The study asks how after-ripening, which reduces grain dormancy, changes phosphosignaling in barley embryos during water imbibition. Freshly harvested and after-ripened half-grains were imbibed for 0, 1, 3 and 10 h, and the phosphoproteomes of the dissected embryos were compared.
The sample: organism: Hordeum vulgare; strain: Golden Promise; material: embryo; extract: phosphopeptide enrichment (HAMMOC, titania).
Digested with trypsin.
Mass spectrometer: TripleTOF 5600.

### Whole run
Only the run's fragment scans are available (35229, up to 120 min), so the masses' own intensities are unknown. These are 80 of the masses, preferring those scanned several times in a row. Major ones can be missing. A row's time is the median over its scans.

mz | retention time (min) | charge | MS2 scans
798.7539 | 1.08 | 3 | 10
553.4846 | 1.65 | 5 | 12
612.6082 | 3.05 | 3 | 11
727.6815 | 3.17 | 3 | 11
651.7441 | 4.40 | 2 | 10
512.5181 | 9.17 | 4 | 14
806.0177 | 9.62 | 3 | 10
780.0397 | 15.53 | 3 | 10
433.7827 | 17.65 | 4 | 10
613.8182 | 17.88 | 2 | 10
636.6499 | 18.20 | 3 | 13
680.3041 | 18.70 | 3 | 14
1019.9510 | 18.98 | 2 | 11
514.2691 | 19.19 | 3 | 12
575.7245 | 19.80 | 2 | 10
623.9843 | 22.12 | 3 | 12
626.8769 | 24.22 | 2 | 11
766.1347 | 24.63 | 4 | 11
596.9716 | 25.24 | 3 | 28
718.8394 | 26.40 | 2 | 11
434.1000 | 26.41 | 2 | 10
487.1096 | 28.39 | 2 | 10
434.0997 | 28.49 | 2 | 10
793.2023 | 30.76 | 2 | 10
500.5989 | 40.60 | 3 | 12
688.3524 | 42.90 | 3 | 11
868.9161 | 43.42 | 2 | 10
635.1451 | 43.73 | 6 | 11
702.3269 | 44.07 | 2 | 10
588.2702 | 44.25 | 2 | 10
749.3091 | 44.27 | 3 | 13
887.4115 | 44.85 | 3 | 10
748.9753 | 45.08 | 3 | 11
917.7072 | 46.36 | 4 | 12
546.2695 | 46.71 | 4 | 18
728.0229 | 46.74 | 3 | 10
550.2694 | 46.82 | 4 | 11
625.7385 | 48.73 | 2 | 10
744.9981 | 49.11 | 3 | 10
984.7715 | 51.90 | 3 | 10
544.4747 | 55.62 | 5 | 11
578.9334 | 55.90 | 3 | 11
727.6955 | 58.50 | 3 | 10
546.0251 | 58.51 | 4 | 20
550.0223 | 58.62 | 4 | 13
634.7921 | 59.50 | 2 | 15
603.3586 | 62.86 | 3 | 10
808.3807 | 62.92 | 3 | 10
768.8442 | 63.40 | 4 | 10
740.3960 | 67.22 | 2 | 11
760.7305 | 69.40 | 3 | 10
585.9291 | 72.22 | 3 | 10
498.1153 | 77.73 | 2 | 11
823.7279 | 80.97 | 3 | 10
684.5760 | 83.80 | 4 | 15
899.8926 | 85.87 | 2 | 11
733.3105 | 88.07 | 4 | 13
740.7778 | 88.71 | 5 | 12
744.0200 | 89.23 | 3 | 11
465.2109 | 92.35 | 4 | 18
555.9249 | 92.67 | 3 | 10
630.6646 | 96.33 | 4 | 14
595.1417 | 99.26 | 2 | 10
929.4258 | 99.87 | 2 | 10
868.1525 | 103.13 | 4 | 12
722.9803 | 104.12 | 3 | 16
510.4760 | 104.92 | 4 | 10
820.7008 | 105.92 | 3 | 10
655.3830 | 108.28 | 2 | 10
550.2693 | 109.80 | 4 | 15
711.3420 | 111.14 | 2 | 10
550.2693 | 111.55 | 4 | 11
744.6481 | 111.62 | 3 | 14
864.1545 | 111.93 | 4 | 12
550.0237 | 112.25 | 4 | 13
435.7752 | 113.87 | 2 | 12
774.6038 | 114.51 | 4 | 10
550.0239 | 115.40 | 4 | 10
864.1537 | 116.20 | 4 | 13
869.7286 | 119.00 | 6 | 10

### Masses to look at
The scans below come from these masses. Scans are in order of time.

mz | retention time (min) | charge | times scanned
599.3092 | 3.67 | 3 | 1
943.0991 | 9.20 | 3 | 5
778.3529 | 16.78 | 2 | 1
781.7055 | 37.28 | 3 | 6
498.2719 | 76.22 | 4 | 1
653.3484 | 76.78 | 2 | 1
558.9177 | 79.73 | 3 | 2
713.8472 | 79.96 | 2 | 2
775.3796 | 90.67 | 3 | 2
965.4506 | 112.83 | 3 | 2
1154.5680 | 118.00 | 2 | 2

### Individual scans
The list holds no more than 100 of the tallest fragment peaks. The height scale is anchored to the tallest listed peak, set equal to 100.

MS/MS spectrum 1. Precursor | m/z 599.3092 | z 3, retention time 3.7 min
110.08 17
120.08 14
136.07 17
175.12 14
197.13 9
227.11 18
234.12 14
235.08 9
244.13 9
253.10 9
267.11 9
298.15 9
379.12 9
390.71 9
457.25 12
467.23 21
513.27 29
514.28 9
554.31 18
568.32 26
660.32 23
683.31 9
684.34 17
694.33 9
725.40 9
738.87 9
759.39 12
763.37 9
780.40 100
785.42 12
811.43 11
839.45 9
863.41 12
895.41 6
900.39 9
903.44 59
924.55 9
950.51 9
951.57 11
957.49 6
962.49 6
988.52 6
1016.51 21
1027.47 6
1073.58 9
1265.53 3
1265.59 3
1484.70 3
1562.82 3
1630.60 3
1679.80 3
Matches: {"RGEIGM[Oxidation]VSGIPEEHLR": "90%"}
Fragment annotation: y6++ 390.71; b5 513.27; y4 554.31; b6 660.32; b7 759.39; y6-NH3 763.37; y6 780.40; b9 903.44; y8 950.51; a10 988.52; b10 1016.51

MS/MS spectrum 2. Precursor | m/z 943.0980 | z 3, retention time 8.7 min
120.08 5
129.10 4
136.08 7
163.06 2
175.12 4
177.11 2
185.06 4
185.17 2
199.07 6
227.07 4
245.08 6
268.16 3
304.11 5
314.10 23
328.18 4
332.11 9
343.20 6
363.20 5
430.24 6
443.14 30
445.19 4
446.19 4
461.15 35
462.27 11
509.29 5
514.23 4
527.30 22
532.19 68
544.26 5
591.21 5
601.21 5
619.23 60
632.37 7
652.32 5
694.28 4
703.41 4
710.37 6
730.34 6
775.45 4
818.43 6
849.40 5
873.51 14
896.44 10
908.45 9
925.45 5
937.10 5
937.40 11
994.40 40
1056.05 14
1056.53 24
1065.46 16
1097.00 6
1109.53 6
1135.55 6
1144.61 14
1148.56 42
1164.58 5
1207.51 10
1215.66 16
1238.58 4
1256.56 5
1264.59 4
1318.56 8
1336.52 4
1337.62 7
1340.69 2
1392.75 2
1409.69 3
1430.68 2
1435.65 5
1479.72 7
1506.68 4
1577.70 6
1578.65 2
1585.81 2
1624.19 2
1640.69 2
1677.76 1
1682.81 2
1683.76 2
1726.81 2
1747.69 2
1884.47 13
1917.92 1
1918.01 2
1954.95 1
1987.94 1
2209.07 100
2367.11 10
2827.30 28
Matches: {"[Acetyl]-SDSEASPPPAVAVAAVEAAAGENS[Phospho]PSPAR": "99%"}
Fragment annotation: y1 175.12; b2-H2O 227.07; b2 245.08; a3 304.11; b3-H2O 314.10; b3 332.11; y4 430.24; b4-H2O 443.14; b4 461.15; int PPPAV 462.27; y5 527.30; b5 532.19; b6-H2O 601.21; b6 619.23; y6 694.28; y7-H3PO4 710.37; p-H2O+++ 937.10; y9 994.40; y23-H3PO4++ 1056.05; y22++ 1056.53; y12-H3PO4 1109.53; y24++ 1148.56; y12 1207.51; y13-H3PO4 1238.58; y13-H2O 1318.56; y14-H3PO4 1337.62; y16-H3PO4 1479.72; y15 1506.68; y16 1577.70; y20 1917.92; y23 2209.07; y25 2367.11; p 2827.30

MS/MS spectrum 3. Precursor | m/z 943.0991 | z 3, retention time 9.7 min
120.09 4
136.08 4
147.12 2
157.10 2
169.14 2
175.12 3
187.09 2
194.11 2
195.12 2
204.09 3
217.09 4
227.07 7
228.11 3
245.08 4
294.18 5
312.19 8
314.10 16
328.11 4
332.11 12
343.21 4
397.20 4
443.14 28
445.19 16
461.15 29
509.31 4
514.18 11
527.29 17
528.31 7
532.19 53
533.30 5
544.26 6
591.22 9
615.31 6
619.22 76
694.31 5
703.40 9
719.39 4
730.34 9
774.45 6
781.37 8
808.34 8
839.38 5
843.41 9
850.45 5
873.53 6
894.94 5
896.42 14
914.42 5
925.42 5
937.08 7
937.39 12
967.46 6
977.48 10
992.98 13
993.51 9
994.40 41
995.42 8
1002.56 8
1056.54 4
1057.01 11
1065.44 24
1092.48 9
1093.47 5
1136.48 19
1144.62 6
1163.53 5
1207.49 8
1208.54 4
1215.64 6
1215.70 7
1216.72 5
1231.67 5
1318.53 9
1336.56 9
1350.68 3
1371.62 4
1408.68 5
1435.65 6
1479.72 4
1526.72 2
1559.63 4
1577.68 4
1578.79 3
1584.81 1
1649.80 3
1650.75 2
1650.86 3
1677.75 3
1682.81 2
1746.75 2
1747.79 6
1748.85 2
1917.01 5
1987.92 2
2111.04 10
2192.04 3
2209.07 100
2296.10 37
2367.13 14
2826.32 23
The same precursor as scan 2. Shared peaks include scan 2's b6, y1, y5, y9, y12, y16, y23 and y25.
Matches: {"[Acetyl]-SDSEASPPPAVAVAAVEAAAGENS[Phospho]PSPAR": "99%"}
Fragment annotation: y1 175.12; b2-H2O 227.07; b3-H2O 314.10; b3 332.11; y3 343.21; b4-H2O 443.14; b4 461.15; int PAVAVA 509.31; b5-H2O 514.18; y5 527.29; b5 532.19; b6 619.22; y7 808.34; y9-H3PO4 896.42; p-H2O+++ 937.08; y8 937.39; y10-H3PO4 967.46; y9 994.40; y10 1065.44; y11 1136.48; y12 1207.49; y13-H2O 1318.53; y13 1336.56; y15-H3PO4 1408.68; y16-H3PO4 1479.72; y16 1577.68; y17-H3PO4 1578.79; y18-H3PO4 1649.80; y18 1747.79; y21-H3PO4 1917.01; y23-NH3 2192.04; y23 2209.07; y24 2296.10; y25 2367.13

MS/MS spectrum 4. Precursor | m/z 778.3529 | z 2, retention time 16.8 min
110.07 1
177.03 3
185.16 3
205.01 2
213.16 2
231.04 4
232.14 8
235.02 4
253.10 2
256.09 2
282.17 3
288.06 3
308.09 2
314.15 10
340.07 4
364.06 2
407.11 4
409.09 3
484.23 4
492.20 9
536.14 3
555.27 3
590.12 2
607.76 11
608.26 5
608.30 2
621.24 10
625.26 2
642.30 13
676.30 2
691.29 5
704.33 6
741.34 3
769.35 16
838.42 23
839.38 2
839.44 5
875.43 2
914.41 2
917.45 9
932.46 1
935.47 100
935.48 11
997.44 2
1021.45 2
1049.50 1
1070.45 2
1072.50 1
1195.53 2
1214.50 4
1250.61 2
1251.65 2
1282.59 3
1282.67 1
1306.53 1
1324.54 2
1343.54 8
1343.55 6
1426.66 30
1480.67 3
Matches: {"LVC[Glutathione]PPVSAHDGR": "90%"}
Fragment annotation: imm H 110.07; a2 185.16; b2 213.16; y2 232.14; y4 484.23; y5 555.27; b3 621.24; y6-NH3 625.26; y6 642.30; b11++ 691.29; p-H2O++ 769.35; y8 838.42; b6 914.41; y9-H2O 917.45; y9 935.47; b8 1072.50; y10 1343.54

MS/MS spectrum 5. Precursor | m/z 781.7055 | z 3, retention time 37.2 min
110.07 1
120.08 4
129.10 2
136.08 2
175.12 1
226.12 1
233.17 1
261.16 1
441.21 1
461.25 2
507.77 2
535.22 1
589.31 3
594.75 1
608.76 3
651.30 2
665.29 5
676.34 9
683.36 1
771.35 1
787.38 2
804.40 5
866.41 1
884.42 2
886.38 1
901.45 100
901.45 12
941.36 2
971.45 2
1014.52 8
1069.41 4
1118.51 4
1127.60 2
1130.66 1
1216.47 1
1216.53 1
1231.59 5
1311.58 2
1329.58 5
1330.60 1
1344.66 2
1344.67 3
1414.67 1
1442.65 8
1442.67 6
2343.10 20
Matches: {"LSKS[Phospho]DDSGAQFLIPQSQSGAAR": "30%", "LSKSDDS[Phospho]GAQFLIPQSQSGAAR": "30%", "LS[Phospho]KSDDSGAQFLIPQSQSGAAR": "25%"}
Too few site-determining ions to place the modification firmly.
Fragment annotation (best match): imm F 120.08; y1 175.12; y5 461.25; y10++ 507.77; b10++ 535.22; y6 589.31; b11++ 608.76; b12++ 665.29; y7 676.34; y8-NH3 787.38; y8 804.40; y9-NH3 884.42; y9 901.45; b9 941.36; b10-H3PO4 971.45; y10 1014.52; b10 1069.41; b11-H3PO4 1118.51; y11 1127.60; b11 1216.47; b12-H3PO4 1231.59; b12-H2O 1311.58; b12 1329.58; b13-H3PO4 1344.67; b13 1442.65; p 2343.10

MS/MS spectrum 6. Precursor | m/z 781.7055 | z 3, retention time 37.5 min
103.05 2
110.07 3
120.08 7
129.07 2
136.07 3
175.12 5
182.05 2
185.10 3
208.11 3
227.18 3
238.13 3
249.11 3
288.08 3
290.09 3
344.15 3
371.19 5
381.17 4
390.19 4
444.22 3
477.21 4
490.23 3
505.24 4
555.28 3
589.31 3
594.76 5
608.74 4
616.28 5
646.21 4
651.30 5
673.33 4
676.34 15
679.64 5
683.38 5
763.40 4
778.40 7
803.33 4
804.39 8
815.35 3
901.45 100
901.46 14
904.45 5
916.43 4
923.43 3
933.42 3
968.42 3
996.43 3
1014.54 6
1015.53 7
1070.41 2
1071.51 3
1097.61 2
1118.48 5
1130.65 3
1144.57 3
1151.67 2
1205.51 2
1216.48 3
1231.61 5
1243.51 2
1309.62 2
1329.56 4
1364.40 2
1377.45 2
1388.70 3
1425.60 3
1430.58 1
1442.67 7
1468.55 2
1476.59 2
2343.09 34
Matches: {"LSKSDDS[Phospho]GAQFLIPQSQSGAAR": "35%", "LSKS[Phospho]DDSGAQFLIPQSQSGAAR": "30%", "LS[Phospho]KSDDSGAQFLIPQSQSGAAR": "20%"}
Too few site-determining ions to place the modification firmly.
Fragment annotation (best match): y1 175.12; y5-NH3 444.22; y6 589.31; b11++ 608.74; y7 676.34; y8 804.39; y9 901.45; b17-NH3++ 933.42; y10 1014.54; b11 1216.48; b12-H3PO4 1231.61; b12 1329.56; b13 1442.67; p 2343.09

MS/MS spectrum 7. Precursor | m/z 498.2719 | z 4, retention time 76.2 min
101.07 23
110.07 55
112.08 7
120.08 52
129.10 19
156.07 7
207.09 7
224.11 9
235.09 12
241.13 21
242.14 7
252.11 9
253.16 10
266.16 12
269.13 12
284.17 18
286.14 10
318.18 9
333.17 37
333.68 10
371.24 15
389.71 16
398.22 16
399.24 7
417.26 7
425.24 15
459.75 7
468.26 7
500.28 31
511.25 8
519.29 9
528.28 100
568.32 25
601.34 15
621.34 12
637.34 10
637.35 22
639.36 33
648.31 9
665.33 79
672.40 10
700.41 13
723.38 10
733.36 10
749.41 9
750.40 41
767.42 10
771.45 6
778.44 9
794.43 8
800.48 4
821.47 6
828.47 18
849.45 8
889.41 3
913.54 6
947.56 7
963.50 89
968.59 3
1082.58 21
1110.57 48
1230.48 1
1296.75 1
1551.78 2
Matches: {"RELEHLANFLQAAVNHK": "99%"}
Fragment annotation: imm Q 101.07; imm H 110.07; imm F 120.08; y1-H2O 129.10; int NH 252.11; y2-H2O 266.16; b2-NH3 269.13; y2 284.17; b5++ 333.17; a3 371.24; b6++ 389.71; y3 398.22; b3 399.24; b7++ 425.24; a4 500.28; b4-NH3 511.25; b4 528.28; y5 568.32; a5 637.34; y6 639.36; b5-NH3 648.31; b5 665.33; y13-NH3++ 723.38; y7-NH3 750.40; y7 767.42; b7 849.45; b8 963.50; a9 1082.58; b9 1110.57

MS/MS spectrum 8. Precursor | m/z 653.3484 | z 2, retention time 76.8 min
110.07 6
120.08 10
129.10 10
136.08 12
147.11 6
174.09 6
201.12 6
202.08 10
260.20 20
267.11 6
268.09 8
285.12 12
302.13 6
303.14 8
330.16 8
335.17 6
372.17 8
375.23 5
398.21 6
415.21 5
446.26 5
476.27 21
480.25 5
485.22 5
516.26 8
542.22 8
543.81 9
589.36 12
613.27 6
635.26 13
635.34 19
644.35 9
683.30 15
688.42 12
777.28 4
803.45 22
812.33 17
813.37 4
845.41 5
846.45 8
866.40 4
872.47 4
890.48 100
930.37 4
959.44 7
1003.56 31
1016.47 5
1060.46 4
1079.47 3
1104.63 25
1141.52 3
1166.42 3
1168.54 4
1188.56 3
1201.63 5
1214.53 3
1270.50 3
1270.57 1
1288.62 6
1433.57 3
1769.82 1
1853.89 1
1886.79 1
Matches: {"NSTISDVITDLK": "99%"}
Fragment annotation: y1-H2O 129.10; y1 147.11; a2 174.09; int IS 201.12; b2 202.08; y2 260.20; b3-H2O 285.12; int SDV 302.13; b3 303.14; int ITD 330.16; y3 375.23; b4-H2O 398.21; y4 476.27; y10-H2O++ 543.81; y5 589.36; p-H2O++ 644.35; y6 688.42; y7 803.45; y8-H2O 872.47; y8 890.48; y9 1003.56; y10 1104.63

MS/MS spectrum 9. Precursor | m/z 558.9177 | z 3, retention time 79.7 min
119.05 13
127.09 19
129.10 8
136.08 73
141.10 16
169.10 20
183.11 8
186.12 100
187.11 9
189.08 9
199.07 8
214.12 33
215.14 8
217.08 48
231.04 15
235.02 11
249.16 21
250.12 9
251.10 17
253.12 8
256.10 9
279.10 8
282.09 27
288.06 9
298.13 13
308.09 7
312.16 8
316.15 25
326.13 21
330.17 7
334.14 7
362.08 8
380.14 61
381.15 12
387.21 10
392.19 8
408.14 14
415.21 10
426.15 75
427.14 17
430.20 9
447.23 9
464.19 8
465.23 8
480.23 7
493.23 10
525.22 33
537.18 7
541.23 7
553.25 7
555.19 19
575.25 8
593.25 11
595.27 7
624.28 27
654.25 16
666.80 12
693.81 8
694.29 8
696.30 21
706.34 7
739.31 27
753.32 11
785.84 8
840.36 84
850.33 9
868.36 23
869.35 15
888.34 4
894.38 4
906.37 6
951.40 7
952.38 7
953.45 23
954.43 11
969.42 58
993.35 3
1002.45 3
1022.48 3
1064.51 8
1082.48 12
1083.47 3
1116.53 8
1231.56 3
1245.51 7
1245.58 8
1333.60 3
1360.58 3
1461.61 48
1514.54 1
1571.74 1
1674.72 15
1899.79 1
Matches: {"NVTDYITDVVC[Glutathione]K": "90%"}
Fragment annotation: imm Y 136.08; a2 186.12; b2 214.12; int TDY 380.14; b4 430.20; int TDYI 493.23; y2-H2O 537.18; y2 555.19; b5-H2O 575.25; b5 593.25; y3 654.25; b6 706.34; y4 753.32; y5-H2O 850.33; y5 868.36; y6-H2O 951.40; y6-NH3 952.38; y6 969.42; y7 1082.48; y9 1360.58; y10 1461.61

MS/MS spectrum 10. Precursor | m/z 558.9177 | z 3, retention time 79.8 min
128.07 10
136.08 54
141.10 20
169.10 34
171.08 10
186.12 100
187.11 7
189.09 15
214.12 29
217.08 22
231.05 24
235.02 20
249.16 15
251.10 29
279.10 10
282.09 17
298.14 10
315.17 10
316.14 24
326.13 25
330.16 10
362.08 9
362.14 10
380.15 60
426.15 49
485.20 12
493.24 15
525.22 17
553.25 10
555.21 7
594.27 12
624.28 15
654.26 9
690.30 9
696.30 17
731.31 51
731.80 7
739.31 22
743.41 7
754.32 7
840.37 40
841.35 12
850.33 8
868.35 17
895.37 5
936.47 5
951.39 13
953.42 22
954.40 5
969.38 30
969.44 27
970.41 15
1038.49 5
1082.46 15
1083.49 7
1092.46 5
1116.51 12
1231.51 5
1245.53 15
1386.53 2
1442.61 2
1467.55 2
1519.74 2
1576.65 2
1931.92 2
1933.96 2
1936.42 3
Same precursor as scan 9 and at about the same time. Recurring here: scan 9's b2, y3 and y5.
Matches: {"NVTDYITDVVC[Glutathione]K": "85%"}
Fragment annotation: imm Y 136.08; a2 186.12; b2 214.12; b3-NH3 298.14; b3 315.17; int ITD 330.16; int TDY 380.15; y6++ 485.20; y3 654.26; y10++ 731.31; y5-H2O 850.33; y5 868.35; y6-H2O 951.39; y8 1245.53

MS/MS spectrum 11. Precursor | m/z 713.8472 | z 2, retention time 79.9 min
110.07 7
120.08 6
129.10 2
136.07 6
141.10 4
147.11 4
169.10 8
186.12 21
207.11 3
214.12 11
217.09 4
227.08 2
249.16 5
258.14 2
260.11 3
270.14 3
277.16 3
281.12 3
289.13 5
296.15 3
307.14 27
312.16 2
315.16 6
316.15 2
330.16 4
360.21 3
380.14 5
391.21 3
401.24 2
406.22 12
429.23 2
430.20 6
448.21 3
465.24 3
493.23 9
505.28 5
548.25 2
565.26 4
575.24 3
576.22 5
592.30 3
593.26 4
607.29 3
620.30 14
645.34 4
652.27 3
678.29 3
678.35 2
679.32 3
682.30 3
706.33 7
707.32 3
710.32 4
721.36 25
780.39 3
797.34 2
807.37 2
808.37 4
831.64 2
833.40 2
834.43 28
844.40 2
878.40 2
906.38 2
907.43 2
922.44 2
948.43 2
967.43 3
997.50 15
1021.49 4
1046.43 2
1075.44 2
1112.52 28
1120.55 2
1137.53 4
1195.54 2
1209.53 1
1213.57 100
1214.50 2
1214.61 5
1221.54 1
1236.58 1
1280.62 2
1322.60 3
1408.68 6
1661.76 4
Against scan 9, the neutral mass is about 248.05 Da lighter. Recurring here: scan 9's b2, b4, b5 and b6. Shifted by that mass: scan 9's y2 to 307.14, y4 to 505.28, y5 to 620.30, y6 to 721.36, y7 to 834.43.
Matches: {"NVTDYITDVVC[Carbamidomethyl]K": "99%"}
Fragment annotation: y1-H2O 129.10; imm Y 136.07; y1 147.11; a2 186.12; b2 214.12; int YI 277.16; y2-H2O 289.13; y2 307.14; b3 315.16; int TDY 380.14; y3 406.22; int ITDV 429.23; b4 430.20; int TDYI 493.23; y4 505.28; y9-NH3++ 548.25; a5 565.26; b5-H2O 575.24; b5-NH3 576.22; b5 593.26; y10++ 607.29; y5 620.30; b6 706.33; y6 721.36; b7 807.37; y7 834.43; y8 997.50; b9 1021.49; y9 1112.52; b10 1120.55; y10 1213.57

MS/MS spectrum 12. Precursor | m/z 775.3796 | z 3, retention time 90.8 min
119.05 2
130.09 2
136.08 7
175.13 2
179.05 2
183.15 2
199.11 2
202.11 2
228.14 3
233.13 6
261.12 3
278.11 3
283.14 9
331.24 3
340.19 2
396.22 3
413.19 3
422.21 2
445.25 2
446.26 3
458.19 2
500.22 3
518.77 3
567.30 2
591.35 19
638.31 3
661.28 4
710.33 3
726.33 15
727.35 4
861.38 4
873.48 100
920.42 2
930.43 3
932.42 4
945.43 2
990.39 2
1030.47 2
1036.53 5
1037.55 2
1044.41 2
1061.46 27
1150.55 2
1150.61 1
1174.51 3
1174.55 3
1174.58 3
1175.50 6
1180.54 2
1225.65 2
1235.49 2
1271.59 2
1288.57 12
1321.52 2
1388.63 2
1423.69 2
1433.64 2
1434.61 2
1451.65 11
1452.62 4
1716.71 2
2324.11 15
Matches: {"LPEWM[Oxidation]TSAELNYPGQPYLAK": "90%"}
Fragment annotation: a2 183.15; int YP-CO 233.13; int YP 261.12; int NY 278.11; int PGQ 283.14; y3 331.24; b3 340.19; y9++ 518.77; y5 591.35; b7 861.38; y8 873.48; b8 932.42; y9 1036.53; b9 1061.46; y10 1150.61; b10 1174.55; b11-NH3 1271.59; b11 1288.57; b12-H2O 1433.64; b12-NH3 1434.61; b12 1451.65; p 2324.11

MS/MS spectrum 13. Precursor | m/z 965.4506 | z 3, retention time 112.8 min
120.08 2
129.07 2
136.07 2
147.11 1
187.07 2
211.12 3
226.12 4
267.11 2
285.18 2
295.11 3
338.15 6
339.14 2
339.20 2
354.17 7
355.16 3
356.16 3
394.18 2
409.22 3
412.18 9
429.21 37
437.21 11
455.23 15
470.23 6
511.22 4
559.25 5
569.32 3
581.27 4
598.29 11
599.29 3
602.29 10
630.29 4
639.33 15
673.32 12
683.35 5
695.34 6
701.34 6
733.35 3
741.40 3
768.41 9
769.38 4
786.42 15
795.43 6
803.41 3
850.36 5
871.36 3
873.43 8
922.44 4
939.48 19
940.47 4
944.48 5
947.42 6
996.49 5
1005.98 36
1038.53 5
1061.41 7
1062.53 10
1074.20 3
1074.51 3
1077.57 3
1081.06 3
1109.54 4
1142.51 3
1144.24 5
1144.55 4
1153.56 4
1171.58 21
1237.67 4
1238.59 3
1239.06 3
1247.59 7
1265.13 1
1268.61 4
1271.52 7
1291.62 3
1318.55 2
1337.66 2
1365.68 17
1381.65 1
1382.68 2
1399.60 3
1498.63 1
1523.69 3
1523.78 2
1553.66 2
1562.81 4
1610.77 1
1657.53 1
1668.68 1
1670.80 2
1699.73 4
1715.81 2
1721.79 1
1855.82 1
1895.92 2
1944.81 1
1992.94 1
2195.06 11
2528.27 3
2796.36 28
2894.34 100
Matches: {"ASQS[Phospho]VFALPENFAALDDVPASDEHRK": "55%", "AS[Phospho]QSVFALPENFAALDDVPASDEHRK": "40%"}
Too few site-determining ions to place the modification firmly.
Fragment annotation (best match): imm F 120.08; y1 147.11; b4-H3PO4 356.16; b5-H3PO4 455.23; y8++ 470.23; int PENFA 559.25; y4 569.32; b6-H3PO4 602.29; int PENFAA 630.29; b8-H3PO4 786.42; y8-NH3 922.44; y8 939.48; y18++ 1005.98; y9 1038.53; y19++ 1062.53; y10 1153.56; y21++ 1171.58; b24-H3PO4++ 1247.59; y11 1268.61; y12 1381.65; y15 1670.80; y17-H2O 1895.92; y18-H2O 1992.94; y20 2195.06; p 2894.34

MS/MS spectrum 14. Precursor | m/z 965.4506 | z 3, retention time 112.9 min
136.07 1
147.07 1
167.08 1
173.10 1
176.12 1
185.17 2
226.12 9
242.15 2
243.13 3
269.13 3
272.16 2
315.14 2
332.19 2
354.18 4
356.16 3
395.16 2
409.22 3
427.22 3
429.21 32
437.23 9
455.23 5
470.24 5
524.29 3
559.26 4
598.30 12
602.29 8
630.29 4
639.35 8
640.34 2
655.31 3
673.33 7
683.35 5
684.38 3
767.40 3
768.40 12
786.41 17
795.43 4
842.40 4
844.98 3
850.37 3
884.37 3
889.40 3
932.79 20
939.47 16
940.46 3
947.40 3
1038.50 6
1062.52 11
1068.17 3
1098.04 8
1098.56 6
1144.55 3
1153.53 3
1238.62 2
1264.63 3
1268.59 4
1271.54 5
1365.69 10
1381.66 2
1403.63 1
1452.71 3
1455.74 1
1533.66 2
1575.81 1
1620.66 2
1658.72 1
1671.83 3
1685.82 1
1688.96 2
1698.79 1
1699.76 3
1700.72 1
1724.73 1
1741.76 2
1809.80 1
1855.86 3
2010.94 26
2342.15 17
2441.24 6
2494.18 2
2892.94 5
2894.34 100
Matches: {"AS[Phospho]QSVFALPENFAALDDVPASDEHRK": "75%", "ASQS[Phospho]VFALPENFAALDDVPASDEHRK": "20%"}
Too few site-determining ions to place the modification firmly.
Fragment annotation (best match): b3-H3PO4 269.13; b4-H3PO4 356.16; b5-H3PO4 455.23; y8++ 470.24; b6-H3PO4 602.29; int PENFAA 630.29; b7-H3PO4 673.33; b8-H3PO4 786.41; y7 842.40; b8 884.37; p-H3PO4+++ 932.79; y8 939.47; y19++ 1062.52; y20++ 1098.04; y23++ 1264.63; y11 1268.59; y12 1381.66; y25-NH3++ 1403.63; y13 1452.71; b16-NH3 1724.73; b16 1741.76; y18 2010.94; y21 2342.15; y22 2441.24; b24-H3PO4 2494.18; p 2894.34

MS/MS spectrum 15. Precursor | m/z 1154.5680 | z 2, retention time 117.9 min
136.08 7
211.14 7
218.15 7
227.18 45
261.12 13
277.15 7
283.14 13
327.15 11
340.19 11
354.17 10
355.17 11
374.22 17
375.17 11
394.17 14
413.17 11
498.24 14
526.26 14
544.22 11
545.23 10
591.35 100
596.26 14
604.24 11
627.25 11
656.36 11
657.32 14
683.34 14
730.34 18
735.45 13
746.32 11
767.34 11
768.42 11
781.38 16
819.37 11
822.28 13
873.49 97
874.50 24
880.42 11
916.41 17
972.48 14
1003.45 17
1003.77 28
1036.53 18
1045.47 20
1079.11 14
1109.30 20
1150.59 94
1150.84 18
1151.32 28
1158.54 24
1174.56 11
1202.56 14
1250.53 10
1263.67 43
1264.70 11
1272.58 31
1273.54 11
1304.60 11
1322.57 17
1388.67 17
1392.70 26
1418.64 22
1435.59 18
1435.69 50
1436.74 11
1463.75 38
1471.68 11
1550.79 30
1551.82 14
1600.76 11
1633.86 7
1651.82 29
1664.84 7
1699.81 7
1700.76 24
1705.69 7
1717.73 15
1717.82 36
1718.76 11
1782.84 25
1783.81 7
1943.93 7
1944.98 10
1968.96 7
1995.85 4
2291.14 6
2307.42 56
Compared with scan 12, this peptide measures about 16.00 Da lighter. The peaks in common include that scan's b3, y5, y8, y9 and y10. Shifted by that mass: that scan's b8 to 916.41, b9 to 1045.47, b10 to 1158.54, b11 to 1272.58.
Matches: {"LPEWMTSAELNYPGQPYLAK": "99%"}
Fragment annotation: y2 218.15; int YP 261.12; int YL 277.15; b3 340.19; b4 526.26; int PEWM 544.22; y5 591.35; b5 657.32; y8 873.49; b8 916.41; y9 1036.53; b9 1045.47; y10 1150.59; b10 1158.54; y11 1263.67; b11 1272.58; y12 1392.70; b12-NH3 1418.64; y13 1463.75; y14 1550.79; y15 1651.82; b15-H2O 1699.81; b15-NH3 1700.76; b15 1717.82; y16 1782.84; y17 1968.96

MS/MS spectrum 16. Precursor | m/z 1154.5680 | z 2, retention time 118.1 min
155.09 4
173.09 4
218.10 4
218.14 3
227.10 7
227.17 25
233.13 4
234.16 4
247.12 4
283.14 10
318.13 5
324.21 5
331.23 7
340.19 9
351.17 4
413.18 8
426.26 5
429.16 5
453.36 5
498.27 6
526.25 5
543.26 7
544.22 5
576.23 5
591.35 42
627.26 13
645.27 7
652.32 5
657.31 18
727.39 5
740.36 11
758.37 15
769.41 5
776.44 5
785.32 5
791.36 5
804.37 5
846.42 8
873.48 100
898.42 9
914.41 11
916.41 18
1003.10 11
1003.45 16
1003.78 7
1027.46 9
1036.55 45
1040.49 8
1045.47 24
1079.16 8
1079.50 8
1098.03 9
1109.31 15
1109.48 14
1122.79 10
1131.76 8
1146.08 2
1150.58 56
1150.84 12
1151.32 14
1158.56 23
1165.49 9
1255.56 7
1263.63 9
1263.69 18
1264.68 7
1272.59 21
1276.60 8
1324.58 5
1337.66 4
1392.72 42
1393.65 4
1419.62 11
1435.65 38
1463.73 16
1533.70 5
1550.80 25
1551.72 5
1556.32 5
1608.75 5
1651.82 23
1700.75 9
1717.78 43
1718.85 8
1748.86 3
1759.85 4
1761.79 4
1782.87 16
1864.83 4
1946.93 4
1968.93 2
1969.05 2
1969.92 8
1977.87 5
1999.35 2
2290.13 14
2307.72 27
The same precursor as scan 15 and at about the same time. Recurring here: scan 15's y10, y11, y12, y13, y14, y15, y16 and y17.
Matches: {"LPEWMTSAELNYPGQPYLAK": "99%"}
Fragment annotation: int PGQ 283.14; y3 331.23; int PEW 413.18; y5 591.35; int PEWMT 645.27; b5 657.31; b6 758.37; y7 776.44; y8 873.48; b8-H2O 898.42; b8 916.41; b9-H2O 1027.46; y9 1036.55; y18-H2O++ 1040.49; b9 1045.47; y19++ 1098.03; p-NH3++ 1146.08; y10 1150.58; b10 1158.56; b11-NH3 1255.56; y11 1263.69; b11 1272.59; y12 1392.72; b12 1435.65; y13 1463.73; y14 1550.80; y15 1651.82; b15-NH3 1700.75; b15 1717.78; y16 1782.87; y17 1968.93; b17 1977.87

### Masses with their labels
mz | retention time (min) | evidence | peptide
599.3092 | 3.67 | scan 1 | RGEIGM[Oxidation]VSGIPEEHLR
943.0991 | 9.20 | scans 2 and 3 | [Acetyl]-SDSEASPPPAVAVAAVEAAAGENS[Phospho]PSPAR
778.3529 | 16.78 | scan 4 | LVC[Glutathione]PPVSAHDGR
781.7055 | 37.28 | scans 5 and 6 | LSKSDDS[Phospho]GAQFLIPQSQSGAAR (site uncertain)
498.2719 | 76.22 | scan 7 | RELEHLANFLQAAVNHK
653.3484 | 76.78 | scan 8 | NSTISDVITDLK
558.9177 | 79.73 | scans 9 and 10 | NVTDYITDVVC[Glutathione]K
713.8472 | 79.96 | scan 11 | NVTDYITDVVC[Carbamidomethyl]K
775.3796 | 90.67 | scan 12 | LPEWM[Oxidation]TSAELNYPGQPYLAK
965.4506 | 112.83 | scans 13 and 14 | AS[Phospho]QSVFALPENFAALDDVPASDEHRK (site uncertain)
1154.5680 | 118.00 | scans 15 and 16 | LPEWMTSAELNYPGQPYLAK